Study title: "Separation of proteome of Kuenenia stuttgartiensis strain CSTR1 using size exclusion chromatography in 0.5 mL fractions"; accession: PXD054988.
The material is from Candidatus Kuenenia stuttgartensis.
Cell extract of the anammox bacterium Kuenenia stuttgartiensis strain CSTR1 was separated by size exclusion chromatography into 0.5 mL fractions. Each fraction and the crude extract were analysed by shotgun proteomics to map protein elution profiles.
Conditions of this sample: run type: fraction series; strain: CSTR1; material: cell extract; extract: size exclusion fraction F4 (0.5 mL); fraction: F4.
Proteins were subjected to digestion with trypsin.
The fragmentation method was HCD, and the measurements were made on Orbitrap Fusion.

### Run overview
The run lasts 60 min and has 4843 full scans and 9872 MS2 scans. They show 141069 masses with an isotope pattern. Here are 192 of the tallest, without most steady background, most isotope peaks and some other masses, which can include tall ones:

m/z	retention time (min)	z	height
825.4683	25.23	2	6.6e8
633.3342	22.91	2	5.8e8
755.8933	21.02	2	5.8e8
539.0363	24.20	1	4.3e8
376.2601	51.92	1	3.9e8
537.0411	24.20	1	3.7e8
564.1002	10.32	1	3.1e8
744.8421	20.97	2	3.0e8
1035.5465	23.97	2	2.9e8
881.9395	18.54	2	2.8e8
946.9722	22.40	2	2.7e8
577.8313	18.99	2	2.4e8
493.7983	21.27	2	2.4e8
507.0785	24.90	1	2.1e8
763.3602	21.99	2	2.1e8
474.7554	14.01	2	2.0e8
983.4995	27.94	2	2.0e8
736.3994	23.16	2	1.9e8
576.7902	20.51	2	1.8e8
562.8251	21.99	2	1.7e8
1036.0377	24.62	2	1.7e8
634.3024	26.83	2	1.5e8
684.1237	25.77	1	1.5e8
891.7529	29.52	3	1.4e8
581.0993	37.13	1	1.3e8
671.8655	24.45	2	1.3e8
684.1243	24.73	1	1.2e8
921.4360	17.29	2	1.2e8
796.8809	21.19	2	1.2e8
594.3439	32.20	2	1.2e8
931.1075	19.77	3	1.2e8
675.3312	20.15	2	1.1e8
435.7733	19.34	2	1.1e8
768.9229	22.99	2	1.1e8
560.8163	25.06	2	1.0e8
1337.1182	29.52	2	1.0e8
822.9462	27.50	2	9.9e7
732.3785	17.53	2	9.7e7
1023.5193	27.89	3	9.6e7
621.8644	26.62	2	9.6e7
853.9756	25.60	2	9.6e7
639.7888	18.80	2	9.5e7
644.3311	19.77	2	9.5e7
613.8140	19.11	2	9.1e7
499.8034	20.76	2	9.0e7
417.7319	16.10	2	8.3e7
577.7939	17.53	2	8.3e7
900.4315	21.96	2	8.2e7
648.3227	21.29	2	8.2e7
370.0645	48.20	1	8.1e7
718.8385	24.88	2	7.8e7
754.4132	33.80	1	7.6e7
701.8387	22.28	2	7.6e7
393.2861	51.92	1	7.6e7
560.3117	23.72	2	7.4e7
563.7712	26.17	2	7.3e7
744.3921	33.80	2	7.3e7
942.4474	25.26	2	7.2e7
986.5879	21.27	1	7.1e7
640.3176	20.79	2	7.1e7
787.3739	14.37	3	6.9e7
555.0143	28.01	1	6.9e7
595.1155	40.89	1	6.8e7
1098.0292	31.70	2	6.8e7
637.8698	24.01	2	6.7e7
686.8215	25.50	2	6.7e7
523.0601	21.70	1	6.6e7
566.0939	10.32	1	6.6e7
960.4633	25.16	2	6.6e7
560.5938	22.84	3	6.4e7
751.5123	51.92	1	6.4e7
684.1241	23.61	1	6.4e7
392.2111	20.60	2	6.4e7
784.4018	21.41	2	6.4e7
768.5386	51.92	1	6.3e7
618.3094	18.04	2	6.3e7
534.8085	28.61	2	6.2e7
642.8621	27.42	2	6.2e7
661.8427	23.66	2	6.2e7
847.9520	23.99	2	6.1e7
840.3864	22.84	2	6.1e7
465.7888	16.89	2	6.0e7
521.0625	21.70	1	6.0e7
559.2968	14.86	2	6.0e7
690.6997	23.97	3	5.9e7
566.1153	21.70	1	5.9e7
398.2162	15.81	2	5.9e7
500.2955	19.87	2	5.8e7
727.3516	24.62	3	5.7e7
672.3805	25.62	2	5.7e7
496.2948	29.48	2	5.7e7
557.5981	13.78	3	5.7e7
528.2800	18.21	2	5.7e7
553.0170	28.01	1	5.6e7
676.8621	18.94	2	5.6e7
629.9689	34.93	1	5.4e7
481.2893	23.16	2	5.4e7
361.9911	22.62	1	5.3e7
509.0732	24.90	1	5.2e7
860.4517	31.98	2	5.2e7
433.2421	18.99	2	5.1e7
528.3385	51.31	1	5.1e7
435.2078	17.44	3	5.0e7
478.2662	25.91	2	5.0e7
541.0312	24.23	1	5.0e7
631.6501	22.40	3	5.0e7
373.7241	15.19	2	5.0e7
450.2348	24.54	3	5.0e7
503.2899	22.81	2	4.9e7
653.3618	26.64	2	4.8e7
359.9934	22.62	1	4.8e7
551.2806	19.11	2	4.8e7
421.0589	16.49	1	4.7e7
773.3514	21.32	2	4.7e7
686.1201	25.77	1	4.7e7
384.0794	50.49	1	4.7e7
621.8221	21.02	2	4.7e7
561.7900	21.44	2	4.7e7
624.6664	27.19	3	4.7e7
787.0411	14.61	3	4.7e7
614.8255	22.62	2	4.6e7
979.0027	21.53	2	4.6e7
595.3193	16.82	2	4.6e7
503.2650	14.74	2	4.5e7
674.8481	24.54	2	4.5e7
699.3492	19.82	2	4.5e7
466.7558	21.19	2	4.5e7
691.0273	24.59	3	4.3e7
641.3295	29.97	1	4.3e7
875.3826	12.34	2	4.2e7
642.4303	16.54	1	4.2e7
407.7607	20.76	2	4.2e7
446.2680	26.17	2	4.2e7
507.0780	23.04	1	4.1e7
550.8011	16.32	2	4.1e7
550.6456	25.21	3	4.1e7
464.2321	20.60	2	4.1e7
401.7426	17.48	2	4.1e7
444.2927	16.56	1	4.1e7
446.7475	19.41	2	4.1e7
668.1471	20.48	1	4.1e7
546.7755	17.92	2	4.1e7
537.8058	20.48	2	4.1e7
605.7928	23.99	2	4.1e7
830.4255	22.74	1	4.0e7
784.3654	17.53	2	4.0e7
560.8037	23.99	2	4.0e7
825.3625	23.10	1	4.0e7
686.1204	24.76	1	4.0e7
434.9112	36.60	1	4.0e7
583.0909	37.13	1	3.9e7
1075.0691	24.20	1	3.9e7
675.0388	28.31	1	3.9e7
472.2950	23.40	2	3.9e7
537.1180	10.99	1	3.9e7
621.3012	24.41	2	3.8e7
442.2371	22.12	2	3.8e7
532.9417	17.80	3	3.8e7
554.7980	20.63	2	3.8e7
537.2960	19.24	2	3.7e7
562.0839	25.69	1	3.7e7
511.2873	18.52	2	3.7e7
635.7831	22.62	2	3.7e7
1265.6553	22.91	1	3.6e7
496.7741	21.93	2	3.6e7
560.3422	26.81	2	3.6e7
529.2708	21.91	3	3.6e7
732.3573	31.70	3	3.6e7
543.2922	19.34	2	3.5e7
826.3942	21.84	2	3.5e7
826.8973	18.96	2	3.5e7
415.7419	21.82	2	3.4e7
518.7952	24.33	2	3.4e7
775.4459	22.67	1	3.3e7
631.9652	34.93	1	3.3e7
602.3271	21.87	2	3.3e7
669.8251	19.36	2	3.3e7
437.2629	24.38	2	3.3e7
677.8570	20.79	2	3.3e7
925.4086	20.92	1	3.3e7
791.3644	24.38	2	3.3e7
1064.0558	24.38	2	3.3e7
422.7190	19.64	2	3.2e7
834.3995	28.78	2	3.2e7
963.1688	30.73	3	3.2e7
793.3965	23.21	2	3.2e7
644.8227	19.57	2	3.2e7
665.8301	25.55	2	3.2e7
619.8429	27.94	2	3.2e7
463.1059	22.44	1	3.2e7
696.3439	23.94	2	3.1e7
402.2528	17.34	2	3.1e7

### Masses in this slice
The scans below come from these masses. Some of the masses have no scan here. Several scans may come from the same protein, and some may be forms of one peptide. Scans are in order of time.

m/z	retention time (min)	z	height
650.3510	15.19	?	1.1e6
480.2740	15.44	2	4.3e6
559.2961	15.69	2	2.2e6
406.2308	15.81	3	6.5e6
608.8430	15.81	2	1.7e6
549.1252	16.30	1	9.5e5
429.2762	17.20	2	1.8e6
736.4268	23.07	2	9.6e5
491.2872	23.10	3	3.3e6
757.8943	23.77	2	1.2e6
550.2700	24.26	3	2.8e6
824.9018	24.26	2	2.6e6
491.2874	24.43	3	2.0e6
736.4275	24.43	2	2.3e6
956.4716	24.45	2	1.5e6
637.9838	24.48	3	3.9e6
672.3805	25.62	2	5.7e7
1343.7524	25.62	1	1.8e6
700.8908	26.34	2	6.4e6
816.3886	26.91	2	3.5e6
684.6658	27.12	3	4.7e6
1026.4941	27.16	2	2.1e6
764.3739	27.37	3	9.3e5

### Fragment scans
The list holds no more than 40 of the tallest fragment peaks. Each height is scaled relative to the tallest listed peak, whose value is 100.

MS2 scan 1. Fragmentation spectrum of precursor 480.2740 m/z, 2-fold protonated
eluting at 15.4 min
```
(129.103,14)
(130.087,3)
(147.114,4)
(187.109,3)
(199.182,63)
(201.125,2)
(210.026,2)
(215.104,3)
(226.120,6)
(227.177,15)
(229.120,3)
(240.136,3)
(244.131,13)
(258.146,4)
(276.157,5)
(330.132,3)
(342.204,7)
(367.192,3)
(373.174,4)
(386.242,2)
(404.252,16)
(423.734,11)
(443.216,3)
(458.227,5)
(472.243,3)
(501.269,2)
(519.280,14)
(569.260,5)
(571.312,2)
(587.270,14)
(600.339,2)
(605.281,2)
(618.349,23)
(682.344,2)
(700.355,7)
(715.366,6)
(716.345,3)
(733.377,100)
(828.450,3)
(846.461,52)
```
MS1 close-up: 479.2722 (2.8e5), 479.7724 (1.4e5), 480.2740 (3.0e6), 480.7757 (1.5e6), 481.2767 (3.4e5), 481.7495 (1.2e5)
What each peak is:
147.114: y1 +K
276.157: y2 +E
404.252: y3 +K
519.280: y4 +D
618.349: y5 +V
733.377: y6 +D
367.192: y6^2
846.461: y7 +L
423.734: y7^2
227.177: b2 +IL
342.204: b3 +D
129.103: y1-H2O
130.087: y1-NH3
258.146: y2-H2O
386.242: y3-H2O
501.269: y4-H2O
600.339: y5-H2O
715.366: y6-H2O
716.345: y6-NH3
828.450: y7-H2O
199.182: a2
187.109: int. DV-CO
201.125: int. LD-CO
215.104: int. DV
229.120: int. LD
244.131: int. DK
330.132: int. DVD
373.174: int. DKE
443.216: int. LDVD
458.227: int. DVDK
472.243: int. VDKE
Peptide matches:
1. ILDVDKEK (prob. 0.99)

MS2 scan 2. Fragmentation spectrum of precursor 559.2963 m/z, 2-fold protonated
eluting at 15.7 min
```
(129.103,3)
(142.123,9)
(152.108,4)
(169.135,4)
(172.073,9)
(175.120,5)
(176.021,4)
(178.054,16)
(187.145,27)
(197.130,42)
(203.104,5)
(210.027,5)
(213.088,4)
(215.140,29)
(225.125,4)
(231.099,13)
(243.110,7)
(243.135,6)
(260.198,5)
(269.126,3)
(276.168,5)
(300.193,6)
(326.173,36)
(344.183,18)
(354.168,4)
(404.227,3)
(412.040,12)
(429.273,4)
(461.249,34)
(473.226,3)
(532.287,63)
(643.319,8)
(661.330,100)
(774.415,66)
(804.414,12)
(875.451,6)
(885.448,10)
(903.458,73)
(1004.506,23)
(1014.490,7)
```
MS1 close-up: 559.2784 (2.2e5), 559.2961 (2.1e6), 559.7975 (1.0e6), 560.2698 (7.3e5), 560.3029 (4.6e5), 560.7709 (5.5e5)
What each peak is:
175.120: y1 +R
276.168: y2 +T
404.227: y3 +Q
461.249: y4 +G
532.287: y5 +A
661.330: y6 +E
774.415: y7 +I
903.458: y8 +E
1004.506: y9 +T
215.140: b2 +LT
344.183: b3 +E
643.319: y6-H2O
885.448: y8-H2O
197.130: b2-H2O
326.173: b3-H2O
187.145: a2
203.104: int. TE-CO
213.088: int. TE-H2O
225.125: int. EI-H2O
231.099: int. TE
243.135: int. EI
473.226: int. TEIE
Peptide matches:
1. LTEIEAGQTR (prob. 0.99)

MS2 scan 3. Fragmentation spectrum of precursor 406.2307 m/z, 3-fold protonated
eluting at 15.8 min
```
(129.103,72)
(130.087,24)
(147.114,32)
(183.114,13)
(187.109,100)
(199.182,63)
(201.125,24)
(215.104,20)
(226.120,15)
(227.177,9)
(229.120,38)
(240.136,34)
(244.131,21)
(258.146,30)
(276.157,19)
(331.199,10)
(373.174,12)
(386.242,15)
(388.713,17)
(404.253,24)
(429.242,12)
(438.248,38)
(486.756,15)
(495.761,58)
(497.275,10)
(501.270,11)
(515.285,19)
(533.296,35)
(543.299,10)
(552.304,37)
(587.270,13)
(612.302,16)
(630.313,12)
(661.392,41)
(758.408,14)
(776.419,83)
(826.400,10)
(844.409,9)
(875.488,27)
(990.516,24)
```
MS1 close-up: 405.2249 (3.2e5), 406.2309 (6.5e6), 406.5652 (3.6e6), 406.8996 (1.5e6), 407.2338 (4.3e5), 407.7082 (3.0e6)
Relative to scan 1, the neutral mass is about 257.14 Da heavier. Shared peaks include scan 1's b2, y1, y2 and y3. Shifted by that mass, divided by the ion's charge: scan 1's y4 to 776.419 (y6 here), y5 to 875.488 (y7 here), y6 to 990.516 (y8 here), y6^2 to 495.761 (y8^2 here), y7^2 to 552.304 (y9^2 here).
What each peak is:
147.114: y1 +K
276.157: y2 +E
404.253: y3 +K
533.296: y4 +E
661.392: y5 +K
331.199: y5^2
776.419: y6 +D
388.713: y6^2
875.488: y7 +V
438.248: y7^2
990.516: y8 +D
495.761: y8^2
552.304: y9^2 +L
227.177: b2 +IL
129.103: y1-H2O
130.087: y1-NH3
258.146: y2-H2O
386.242: y3-H2O
515.285: y4-H2O
758.408: y6-H2O
429.242: y7-H2O^2
486.756: y8-H2O^2
543.299: y9-H2O^2
199.182: a2
187.109: int. DV-CO
201.125: int. LD-CO
215.104: int. DV
229.120: int. LD
244.131: int. DK
373.174: int. DKE
501.270: int. DKEK
Peptide matches:
1. ILDVDKEKEK (prob. 0.99)

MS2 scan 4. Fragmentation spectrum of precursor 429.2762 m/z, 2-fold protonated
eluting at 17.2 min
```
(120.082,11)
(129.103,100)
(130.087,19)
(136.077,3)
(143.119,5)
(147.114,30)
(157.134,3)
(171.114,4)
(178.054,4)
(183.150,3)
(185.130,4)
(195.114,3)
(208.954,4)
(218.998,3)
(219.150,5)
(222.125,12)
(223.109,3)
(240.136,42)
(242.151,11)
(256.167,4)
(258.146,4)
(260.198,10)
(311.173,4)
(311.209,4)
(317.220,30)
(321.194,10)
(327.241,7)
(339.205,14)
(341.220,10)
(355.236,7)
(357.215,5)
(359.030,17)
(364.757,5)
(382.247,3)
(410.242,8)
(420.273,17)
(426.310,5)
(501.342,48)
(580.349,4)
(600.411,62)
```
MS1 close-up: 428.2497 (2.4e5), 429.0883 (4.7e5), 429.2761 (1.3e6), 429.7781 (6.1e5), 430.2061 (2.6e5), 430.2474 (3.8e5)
What each peak is:
147.114: y1 +K
260.198: y2 +L
317.220: y3 +G
501.342: y5 +AL
600.411: y6 +V
364.757: y7^2 +K
258.146: b2 +EK
357.215: b3 +V
129.103: y1-H2O
130.087: y1-NH3
240.136: b2-H2O
339.205: b3-H2O
410.242: b4-H2O
580.349: b6-H2O
420.273: precursor-H2O^2
143.119: int. VA-CO
157.134: int. AL-CO
171.114: int. VA
185.130: int. AL
242.151: int. ALG
341.220: int. VALG
355.236: int. ALGL
Peptide matches:
1. EKVALGLK (prob. 0.95)

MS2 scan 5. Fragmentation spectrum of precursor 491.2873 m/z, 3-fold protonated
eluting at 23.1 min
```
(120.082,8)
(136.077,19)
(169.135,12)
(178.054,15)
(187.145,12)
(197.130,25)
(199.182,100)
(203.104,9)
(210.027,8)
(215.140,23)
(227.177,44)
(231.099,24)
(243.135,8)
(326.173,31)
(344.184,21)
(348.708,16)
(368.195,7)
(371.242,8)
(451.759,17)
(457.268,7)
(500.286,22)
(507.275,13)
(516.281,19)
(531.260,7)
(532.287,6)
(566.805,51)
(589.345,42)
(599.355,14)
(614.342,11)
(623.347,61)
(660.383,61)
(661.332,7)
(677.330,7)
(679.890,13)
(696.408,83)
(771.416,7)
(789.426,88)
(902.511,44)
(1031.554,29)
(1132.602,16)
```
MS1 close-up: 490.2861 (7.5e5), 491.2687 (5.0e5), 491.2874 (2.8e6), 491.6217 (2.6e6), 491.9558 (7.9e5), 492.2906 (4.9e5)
What each peak is:
589.345: y5
660.383: y6 +A
789.426: y7 +E
902.511: y8 +I
451.759: y8^2
1031.554: y9 +E
516.281: y9^2
1132.602: y10 +T
566.805: y10^2
623.347: y11^2 +L
679.890: y12^2 +L
227.177: b2 +LL
771.416: y7-H2O
507.275: y9-H2O^2
614.342: y11-H2O^2
199.182: a2
187.145: int. LT-CO
197.130: int. LT-H2O
203.104: int. TE-CO
215.140: int. LT
231.099: int. TE
243.135: int. EI
326.173: int. LTE-H2O
344.184: int. LTE
457.268: int. LLTE
Peptide matches:
1. LLLTEIEAGQTRK (prob. 0.99)
Probable second peptide in the scan: VGGATYQVPVEVPR/3 at m/z 491.27, with y3 371.242, y4 500.286, y5 599.355, b7 677.330, y6 696.408

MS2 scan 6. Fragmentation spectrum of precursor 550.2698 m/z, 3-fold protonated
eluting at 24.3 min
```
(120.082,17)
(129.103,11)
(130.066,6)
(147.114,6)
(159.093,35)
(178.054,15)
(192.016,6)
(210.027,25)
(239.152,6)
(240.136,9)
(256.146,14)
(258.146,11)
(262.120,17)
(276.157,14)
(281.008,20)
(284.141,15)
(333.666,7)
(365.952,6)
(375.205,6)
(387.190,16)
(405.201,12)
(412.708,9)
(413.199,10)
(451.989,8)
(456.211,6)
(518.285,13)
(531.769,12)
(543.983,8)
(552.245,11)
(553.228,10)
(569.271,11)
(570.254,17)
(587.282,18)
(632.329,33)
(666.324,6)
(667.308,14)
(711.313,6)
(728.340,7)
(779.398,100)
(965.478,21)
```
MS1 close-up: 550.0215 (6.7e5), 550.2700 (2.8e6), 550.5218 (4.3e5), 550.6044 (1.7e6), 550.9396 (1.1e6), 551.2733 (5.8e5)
What each peak is:
147.114: y1 +K
276.157: y2 +E
405.201: y3 +E
518.285: y4 +I
632.329: y5 +N
779.398: y6 +F
965.478: y7 +W
531.769: y8^2 +P
587.282: b5
129.103: y1-H2O
258.146: y2-H2O
387.190: y3-H2O
239.152: b2-H2O
240.136: b2-NH3
456.211: b4-NH3
569.271: b5-H2O
570.254: b5-NH3
666.324: b6-H2O
667.308: b6-NH3
333.666: b6-H2O^2
256.146: int. PW-CO
262.120: int. FN
284.141: int. PW
375.205: int. FNI
120.082: imm(F)
159.093: imm(W)
Peptide matches:
1. QKTDNPWFNIEEK (prob. 0.99)

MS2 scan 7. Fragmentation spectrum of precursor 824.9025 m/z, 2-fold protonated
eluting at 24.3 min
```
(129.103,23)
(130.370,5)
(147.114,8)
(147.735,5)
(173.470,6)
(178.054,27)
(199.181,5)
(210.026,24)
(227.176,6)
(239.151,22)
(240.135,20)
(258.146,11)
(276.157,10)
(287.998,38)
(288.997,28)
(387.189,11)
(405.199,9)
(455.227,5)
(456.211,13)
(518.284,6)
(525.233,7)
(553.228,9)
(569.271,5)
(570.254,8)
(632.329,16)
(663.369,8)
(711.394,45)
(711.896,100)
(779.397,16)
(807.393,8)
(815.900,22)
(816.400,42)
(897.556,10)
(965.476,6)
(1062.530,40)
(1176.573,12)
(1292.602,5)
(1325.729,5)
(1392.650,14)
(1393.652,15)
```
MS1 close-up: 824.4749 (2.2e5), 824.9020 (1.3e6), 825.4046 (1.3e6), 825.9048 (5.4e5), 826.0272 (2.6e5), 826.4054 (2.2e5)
Same neutral mass as scan 6, at another charge and at about the same time. Shared peaks include scan 6's y1, y2, y3, y4, y5, y6 and y7.
What each peak is:
147.114: y1 +K
276.157: y2 +E
405.199: y3 +E
518.284: y4 +I
632.329: y5 +N
779.397: y6 +F
965.476: y7 +W
1062.530: y8 +P
1176.573: y9 +N
1392.650: y11 +TD
129.103: y1-H2O
258.146: y2-H2O
387.189: y3-H2O
239.151: b2-H2O
240.135: b2-NH3
455.227: b4-H2O
456.211: b4-NH3
569.271: b5-H2O
570.254: b5-NH3
815.900: precursor-H2O^2
816.400: precursor-NH3^2
1393.652: y11 M+1
Peptide matches:
1. QKTDNPWFNIEEK (prob. 0.99)

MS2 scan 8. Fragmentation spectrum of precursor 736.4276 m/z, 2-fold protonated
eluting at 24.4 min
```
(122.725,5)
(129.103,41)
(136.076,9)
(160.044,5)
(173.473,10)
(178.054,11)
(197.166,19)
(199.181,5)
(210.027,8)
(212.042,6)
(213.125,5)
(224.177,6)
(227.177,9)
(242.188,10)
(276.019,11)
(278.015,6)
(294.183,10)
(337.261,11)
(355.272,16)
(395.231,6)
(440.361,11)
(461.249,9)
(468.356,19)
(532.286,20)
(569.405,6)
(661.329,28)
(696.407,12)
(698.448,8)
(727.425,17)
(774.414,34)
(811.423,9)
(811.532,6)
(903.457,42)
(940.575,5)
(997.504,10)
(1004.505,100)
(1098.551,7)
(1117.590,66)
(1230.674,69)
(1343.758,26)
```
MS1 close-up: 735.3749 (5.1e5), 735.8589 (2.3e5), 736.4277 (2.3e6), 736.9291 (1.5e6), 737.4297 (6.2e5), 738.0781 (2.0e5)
Relative to scan 2, the neutral mass is about 354.26 Da heavier. The peaks in common include scan 2's y4, y5, y6, y7, y8 and y9. Shifted by that mass: scan 2's b2 to 569.405 (b5 here), b3 to 698.448 (b6 here).
What each peak is:
461.249: y4
532.286: y5 +A
661.329: y6 +E
774.414: y7 +I
903.457: y8 +E
1004.505: y9 +T
1117.590: y10 +L
1230.674: y11 +L
1343.758: y12 +L
242.188: b2 +KL
355.272: b3 +L
468.356: b4 +L
569.405: b5 +T
698.448: b6 +E
811.532: b7 +I
940.575: b8 +E
224.177: b2-H2O
337.261: b3-H2O
440.361: a4
727.425: precursor-H2O^2
199.181: int. LL-CO
227.177: int. LL
Peptide matches:
1. KLLLTEIEAGQTR (prob. 0.99)

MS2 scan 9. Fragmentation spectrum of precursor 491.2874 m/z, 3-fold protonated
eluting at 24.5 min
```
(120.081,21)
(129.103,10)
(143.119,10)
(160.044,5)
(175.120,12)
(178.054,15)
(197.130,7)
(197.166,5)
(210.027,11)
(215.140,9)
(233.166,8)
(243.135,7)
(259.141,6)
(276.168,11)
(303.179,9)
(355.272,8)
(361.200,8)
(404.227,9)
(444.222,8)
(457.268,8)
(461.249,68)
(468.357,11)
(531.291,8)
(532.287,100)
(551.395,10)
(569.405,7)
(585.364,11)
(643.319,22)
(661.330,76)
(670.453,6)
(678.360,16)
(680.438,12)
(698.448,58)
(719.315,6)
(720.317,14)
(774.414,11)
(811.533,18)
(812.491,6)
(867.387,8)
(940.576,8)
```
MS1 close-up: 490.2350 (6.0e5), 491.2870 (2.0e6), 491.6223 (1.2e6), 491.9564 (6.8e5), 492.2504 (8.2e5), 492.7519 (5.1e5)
Same neutral mass as scan 8, at another charge and at about the same time. The peaks in common include that scan's b5, b6, b7, b8, y4, y5, y6 and y7.
What each peak is:
175.120: y1 +R
276.168: y2 +T
404.227: y3 +Q
461.249: y4 +G
532.287: y5 +A
661.330: y6 +E
774.414: y7 +I
355.272: b3 +KLL
468.357: b4 +L
569.405: b5 +T
698.448: b6 +E
811.533: b7 +I
940.576: b8 +E
259.141: y2-NH3
444.222: y4-NH3
643.319: y6-H2O
551.395: b5-H2O
680.438: b6-H2O
670.453: a6
197.130: int. LT-H2O
215.140: int. LT
243.135: int. EI
457.268: int. LLTE
Peptide matches:
1. KLLLTEIEAGQTR (prob. 0.99)

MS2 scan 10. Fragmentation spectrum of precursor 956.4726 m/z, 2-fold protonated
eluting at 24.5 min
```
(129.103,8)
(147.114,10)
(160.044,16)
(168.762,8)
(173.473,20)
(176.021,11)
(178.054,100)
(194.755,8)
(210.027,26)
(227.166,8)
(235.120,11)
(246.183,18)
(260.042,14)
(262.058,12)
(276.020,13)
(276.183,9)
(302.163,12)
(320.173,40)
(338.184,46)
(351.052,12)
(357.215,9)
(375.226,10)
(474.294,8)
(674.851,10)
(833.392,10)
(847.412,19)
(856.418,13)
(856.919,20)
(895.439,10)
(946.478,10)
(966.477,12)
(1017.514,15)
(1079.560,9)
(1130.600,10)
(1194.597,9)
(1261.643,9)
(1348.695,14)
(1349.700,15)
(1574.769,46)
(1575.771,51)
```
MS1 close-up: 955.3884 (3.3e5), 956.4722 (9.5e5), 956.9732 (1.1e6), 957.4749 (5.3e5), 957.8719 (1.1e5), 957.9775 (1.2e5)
What each peak is:
147.114: y1 +K
246.183: y2 +V
375.226: y3 +E
474.294: y4 +V
833.392: y7 +DDE
946.478: y8 +I
1017.514: y9 +A
1130.600: y10 +L
1261.643: y11 +M
1574.769: y14 +PSE
856.418: y15^2 +H
338.184: b3 +ISH
895.439: b8
966.477: b9 +A
1079.560: b10 +I
1194.597: b11 +D
129.103: y1-H2O
357.215: y3-H2O
847.412: y15-H2O^2
320.173: b3-H2O
235.120: int. HP
856.919: y15^2 M+1
1575.771: y14 M+1
Peptide matches:
1. ISHPSEMLAIDDEVEVK (prob. 0.99)

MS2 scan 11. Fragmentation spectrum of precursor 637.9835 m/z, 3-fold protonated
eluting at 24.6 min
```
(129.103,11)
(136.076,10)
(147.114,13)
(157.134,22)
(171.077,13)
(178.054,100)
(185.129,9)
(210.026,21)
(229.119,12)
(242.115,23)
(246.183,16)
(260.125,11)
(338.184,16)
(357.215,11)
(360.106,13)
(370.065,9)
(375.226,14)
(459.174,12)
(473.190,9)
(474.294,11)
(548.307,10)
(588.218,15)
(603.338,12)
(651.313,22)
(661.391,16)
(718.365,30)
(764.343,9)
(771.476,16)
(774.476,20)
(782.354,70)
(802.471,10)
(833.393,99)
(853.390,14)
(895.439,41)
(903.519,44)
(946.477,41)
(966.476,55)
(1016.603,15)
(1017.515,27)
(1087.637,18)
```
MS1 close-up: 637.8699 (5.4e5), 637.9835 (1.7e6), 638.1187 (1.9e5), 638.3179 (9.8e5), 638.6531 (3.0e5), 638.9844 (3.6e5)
Same neutral mass as scan 10, in a different charge state and at about the same time. Shared peaks include that scan's b9, y1, y2, y3, y4, y7, y8 and y9.
What each peak is:
147.114: y1 +K
246.183: y2 +V
375.226: y3 +E
474.294: y4 +V
603.338: y5 +E
718.365: y6 +D
833.393: y7 +D
946.477: y8 +I
1017.515: y9 +A
338.184: b3 +ISH
651.313: b6 +PSE
782.354: b7 +M
895.439: b8 +L
966.476: b9 +A
129.103: y1-H2O
357.215: y3-H2O
764.343: b7-H2O
157.134: int. LA-CO
185.129: int. LA
229.119: int. ID
360.106: int. DDE
459.174: int. DDEV
473.190: int. IDDE
Peptide matches:
1. ISHPSEMLAIDDEVEVK (prob. 0.99)

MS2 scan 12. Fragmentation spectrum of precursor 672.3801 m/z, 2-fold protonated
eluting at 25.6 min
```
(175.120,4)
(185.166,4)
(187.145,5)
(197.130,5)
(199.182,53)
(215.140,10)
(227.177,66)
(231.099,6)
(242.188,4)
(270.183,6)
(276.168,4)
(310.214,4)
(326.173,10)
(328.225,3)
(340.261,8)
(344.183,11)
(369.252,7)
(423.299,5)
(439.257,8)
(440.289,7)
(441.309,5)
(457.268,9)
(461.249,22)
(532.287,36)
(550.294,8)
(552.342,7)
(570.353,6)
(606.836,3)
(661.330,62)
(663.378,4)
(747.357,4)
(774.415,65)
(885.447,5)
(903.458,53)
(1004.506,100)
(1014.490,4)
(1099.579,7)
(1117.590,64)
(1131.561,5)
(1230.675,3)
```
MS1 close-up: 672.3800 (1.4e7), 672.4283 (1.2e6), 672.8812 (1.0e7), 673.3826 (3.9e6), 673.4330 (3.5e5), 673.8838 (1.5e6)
Against scan 5, the neutral mass is about 128.09 Da lighter. Recurring here: that scan's b2. Shifted by that mass: that scan's y5 to 461.249 (y4 here), y6 to 532.287 (y5 here), y7 to 661.330 (y6 here), y8 to 774.415 (y7 here), y9 to 903.458 (y8 here).
What each peak is:
175.120: y1 +R
276.168: y2 +T
461.249: y4 +GQ
532.287: y5 +A
661.330: y6 +E
774.415: y7 +I
903.458: y8 +E
1004.506: y9 +T
1117.590: y10 +L
1230.675: y11 +L
227.177: b2 +LL
340.261: b3 +L
441.309: b4 +T
570.353: b5 +E
885.447: y8-H2O
1099.579: y10-H2O
550.294: y10-H2O^2
606.836: y11-H2O^2
423.299: b4-H2O
552.342: b5-H2O
199.182: a2
663.378: precursor-H2O^2
187.145: int. LT-CO
197.130: int. LT-H2O
215.140: int. LT
231.099: int. TE
310.214: int. LLT-H2O
326.173: int. LTE-H2O
328.225: int. LLT
344.183: int. LTE
457.268: int. LLTE
Peptide matches:
1. LLLTEIEAGQTR (prob. 0.99)

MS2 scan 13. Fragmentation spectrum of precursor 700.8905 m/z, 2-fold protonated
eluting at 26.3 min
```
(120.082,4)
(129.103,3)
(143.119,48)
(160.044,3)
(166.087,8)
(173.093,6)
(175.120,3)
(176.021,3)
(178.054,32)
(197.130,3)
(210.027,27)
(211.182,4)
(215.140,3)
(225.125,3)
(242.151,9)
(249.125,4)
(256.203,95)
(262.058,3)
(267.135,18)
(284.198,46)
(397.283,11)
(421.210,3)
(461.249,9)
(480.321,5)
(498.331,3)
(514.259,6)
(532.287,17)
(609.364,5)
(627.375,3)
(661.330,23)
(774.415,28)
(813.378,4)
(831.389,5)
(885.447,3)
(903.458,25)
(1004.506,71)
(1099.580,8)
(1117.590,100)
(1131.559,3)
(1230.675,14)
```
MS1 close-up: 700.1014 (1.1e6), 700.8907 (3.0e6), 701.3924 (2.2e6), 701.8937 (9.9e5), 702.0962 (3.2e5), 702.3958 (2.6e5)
Compared with scan 12, the neutral mass is about 57.02 Da heavier. The peaks in common include scan 12's y4, y5, y6, y7, y8, y9, y10 and y11. Shifted by that mass: that scan's b2 to 284.198, b3 to 397.283, b4 to 498.331, b5 to 627.375.
What each peak is:
175.120: y1 +R
461.249: y4 +GQT
532.287: y5 +A
661.330: y6 +E
774.415: y7 +I
903.458: y8 +E
1004.506: y9 +T
1117.590: y10 +L
1230.675: y11 +L
284.198: b2 +[+57.0215]-LL
397.283: b3 +L
498.331: b4 +T
627.375: b5 +E
885.447: y8-H2O
1099.580: y10-H2O
480.321: b4-H2O
609.364: b5-H2O
143.119: a1
256.203: a2
197.130: int. LT-H2O
215.140: int. LT
Peptide matches:
1. [+57.0215]-LLLTEIEAGQTR (prob. 0.75)

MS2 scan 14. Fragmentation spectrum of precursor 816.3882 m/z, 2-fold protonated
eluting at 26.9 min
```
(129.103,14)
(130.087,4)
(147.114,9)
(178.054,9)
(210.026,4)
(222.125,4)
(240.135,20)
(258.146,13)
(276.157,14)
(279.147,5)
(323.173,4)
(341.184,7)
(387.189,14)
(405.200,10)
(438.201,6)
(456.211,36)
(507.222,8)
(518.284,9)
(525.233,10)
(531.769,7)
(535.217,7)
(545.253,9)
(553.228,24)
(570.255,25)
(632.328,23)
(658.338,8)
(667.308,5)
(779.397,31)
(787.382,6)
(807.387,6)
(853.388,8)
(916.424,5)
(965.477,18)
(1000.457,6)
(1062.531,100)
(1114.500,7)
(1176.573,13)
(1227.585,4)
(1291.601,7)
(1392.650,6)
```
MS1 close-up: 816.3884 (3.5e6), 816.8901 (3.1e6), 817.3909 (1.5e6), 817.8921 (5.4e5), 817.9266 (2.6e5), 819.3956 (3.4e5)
Against scan 6, the neutral mass is about 17.03 Da lighter. Recurring here: that scan's y1, y2, y3, y4, y5, y6, y7 and y8^2. Shifted by that mass: that scan's b5 to 570.255.
What each peak is:
147.114: y1 +K
276.157: y2 +E
405.200: y3 +E
518.284: y4 +I
632.328: y5 +N
779.397: y6 +F
965.477: y7 +W
1062.531: y8 +P
531.769: y8^2
1176.573: y9 +N
1291.601: y10 +D
1392.650: y11 +T
240.135: b2 +[-17.0265]-QK
341.184: b3 +T
456.211: b4 +D
570.255: b5 +N
667.308: b6 +P
853.388: b7 +W
1000.457: b8 +F
1114.500: b9 +N
1227.585: b10 +I
129.103: y1-H2O
130.087: y1-NH3
258.146: y2-H2O
387.189: y3-H2O
222.125: b2-H2O
323.173: b3-H2O
438.201: b4-H2O
553.228: b5-NH3
807.387: precursor-H2O^2
545.253: int. NPWF
658.338: int. PWFNI
787.382: int. PWFNIE
Peptide matches:
1. [-17.0265]-QKTDNPWFNIEEK (prob. 0.99)

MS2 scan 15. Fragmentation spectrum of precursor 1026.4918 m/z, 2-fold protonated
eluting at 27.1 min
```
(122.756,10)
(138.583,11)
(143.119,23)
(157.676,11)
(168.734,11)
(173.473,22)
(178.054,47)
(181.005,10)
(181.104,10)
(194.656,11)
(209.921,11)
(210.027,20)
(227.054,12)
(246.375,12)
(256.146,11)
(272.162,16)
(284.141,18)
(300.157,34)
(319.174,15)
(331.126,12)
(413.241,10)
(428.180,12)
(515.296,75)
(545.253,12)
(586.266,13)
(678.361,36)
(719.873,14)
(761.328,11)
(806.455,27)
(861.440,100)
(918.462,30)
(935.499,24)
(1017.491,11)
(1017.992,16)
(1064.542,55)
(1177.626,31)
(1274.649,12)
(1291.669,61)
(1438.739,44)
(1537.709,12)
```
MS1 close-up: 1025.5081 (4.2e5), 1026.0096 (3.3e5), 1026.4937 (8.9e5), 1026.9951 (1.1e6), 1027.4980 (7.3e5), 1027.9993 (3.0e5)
What each peak is:
319.174: y3 +GSR
515.296: y5 +PV
678.361: y6 +Y
806.455: y7 +K
935.499: y8 +E
1064.542: y9 +E
1177.626: y10 +I
1291.669: y11 +N
1438.739: y12 +F
719.873: y12^2
861.440: y14^2 +PW
918.462: y15^2 +N
331.126: b3 +TDN
428.180: b4 +P
761.328: b6 +WF
1537.709: b12
1274.649: y11-NH3
1017.491: precursor-H2O^2
1017.992: precursor-NH3^2
256.146: int. PW-CO
284.141: int. PW
545.253: int. NPWF
Peptide matches:
1. TDNPWFNIEEKYPVGSR (prob. 0.99)

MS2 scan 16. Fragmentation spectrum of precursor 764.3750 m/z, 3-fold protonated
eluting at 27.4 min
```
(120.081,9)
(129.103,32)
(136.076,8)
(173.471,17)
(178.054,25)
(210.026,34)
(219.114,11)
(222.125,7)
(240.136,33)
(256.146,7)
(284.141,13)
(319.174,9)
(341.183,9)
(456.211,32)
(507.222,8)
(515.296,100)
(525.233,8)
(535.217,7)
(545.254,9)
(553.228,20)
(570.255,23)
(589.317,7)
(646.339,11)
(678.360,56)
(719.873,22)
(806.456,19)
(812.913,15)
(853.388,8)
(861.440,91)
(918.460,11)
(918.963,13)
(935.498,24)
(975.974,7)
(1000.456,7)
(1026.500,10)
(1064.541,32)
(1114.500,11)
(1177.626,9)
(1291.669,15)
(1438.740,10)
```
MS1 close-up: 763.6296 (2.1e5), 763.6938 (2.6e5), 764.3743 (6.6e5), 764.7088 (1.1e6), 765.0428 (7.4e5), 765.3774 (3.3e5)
Compared with scan 14, this peptide measures about 659.34 Da heavier. Shared peaks include that scan's b2, b3, b4, b5, b7, b8 and b9. Moved by the same mass: that scan's y1 to 806.456 (y7 here), y2 to 935.498 (y8 here), y3 to 1064.541 (y9 here), y4 to 1177.626 (y10 here), y5 to 1291.669 (y11 here).
What each peak is:
319.174: y3 +GSR
515.296: y5 +PV
678.360: y6 +Y
806.456: y7 +K
935.498: y8 +E
1064.541: y9 +E
1177.626: y10 +I
589.317: y10^2
1291.669: y11 +N
646.339: y11^2
1438.740: y12 +F
719.873: y12^2
812.913: y13^2 +W
861.440: y14^2 +P
918.460: y15^2 +N
975.974: y16^2 +D
1026.500: y17^2 +T
240.136: b2 +[-17.0265]-QK
341.183: b3 +T
456.211: b4 +D
570.255: b5 +N
853.388: b7 +PW
1000.456: b8 +F
1114.500: b9 +N
222.125: b2-H2O
553.228: b5-NH3
256.146: int. PW-CO
284.141: int. PW
545.254: int. NPWF
120.081: imm(F)
136.076: imm(Y)
918.963: y15^2 M+1
Peptide matches:
1. [-17.0265]-QKTDNPWFNIEEKYPVGSR (prob. 0.99)

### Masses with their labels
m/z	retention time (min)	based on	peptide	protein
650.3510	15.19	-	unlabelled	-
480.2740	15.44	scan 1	ILDVDKEK	30S ribosomal protein S1 (A0A6G7GLB9)
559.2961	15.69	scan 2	LTEIEAGQTR	30S ribosomal protein S1 (A0A6G7GLB9)
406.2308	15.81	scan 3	ILDVDKEKEK	30S ribosomal protein S1 (A0A6G7GLB9)
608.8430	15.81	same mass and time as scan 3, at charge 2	ILDVDKEKEK	30S ribosomal protein S1 (A0A6G7GLB9)
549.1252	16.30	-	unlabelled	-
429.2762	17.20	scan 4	EKVALGLK	30S ribosomal protein S1 (A0A6G7GLB9)
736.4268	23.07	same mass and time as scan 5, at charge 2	LLLTEIEAGQTRK	30S ribosomal protein S1 (A0A6G7GLB9)
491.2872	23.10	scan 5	LLLTEIEAGQTRK	30S ribosomal protein S1 (A0A6G7GLB9)
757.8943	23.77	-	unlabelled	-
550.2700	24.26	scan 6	QKTDNPWFNIEEK	30S ribosomal protein S1 (A0A6G7GLB9)
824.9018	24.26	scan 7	QKTDNPWFNIEEK	30S ribosomal protein S1 (A0A6G7GLB9)
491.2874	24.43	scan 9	KLLLTEIEAGQTR	30S ribosomal protein S1 (A0A6G7GLB9)
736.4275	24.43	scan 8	KLLLTEIEAGQTR	30S ribosomal protein S1 (A0A6G7GLB9)
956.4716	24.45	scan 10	ISHPSEMLAIDDEVEVK	30S ribosomal protein S1 (A0A6G7GLB9)
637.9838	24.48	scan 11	ISHPSEMLAIDDEVEVK	30S ribosomal protein S1 (A0A6G7GLB9)
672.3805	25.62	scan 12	LLLTEIEAGQTR	30S ribosomal protein S1 (A0A6G7GLB9)
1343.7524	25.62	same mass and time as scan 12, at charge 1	LLLTEIEAGQTR	30S ribosomal protein S1 (A0A6G7GLB9)
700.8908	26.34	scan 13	[+57.0215]-LLLTEIEAGQTR (uncertain)	30S ribosomal protein S1 (A0A6G7GLB9), if the peptide is right
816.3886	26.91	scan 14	[-17.0265]-QKTDNPWFNIEEK	30S ribosomal protein S1 (A0A6G7GLB9)
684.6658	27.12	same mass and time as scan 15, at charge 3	TDNPWFNIEEKYPVGSR	30S ribosomal protein S1 (A0A6G7GLB9)
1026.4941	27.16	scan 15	TDNPWFNIEEKYPVGSR	30S ribosomal protein S1 (A0A6G7GLB9)
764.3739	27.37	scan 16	[-17.0265]-QKTDNPWFNIEEKYPVGSR	30S ribosomal protein S1 (A0A6G7GLB9)

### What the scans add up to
- Scans 1, 2, 3, 4, 5, 6, 7, 8, 9, 10, 11, 12, 14, 15 and 16: 11 peptides of 30S ribosomal protein S1 (KsCSTR_06280, A0A6G7GLB9, Kuenenia stuttgartiensis). These scans cover residues 210-223 and 255-306 of its 584 residues. Scan 13 may belong here too.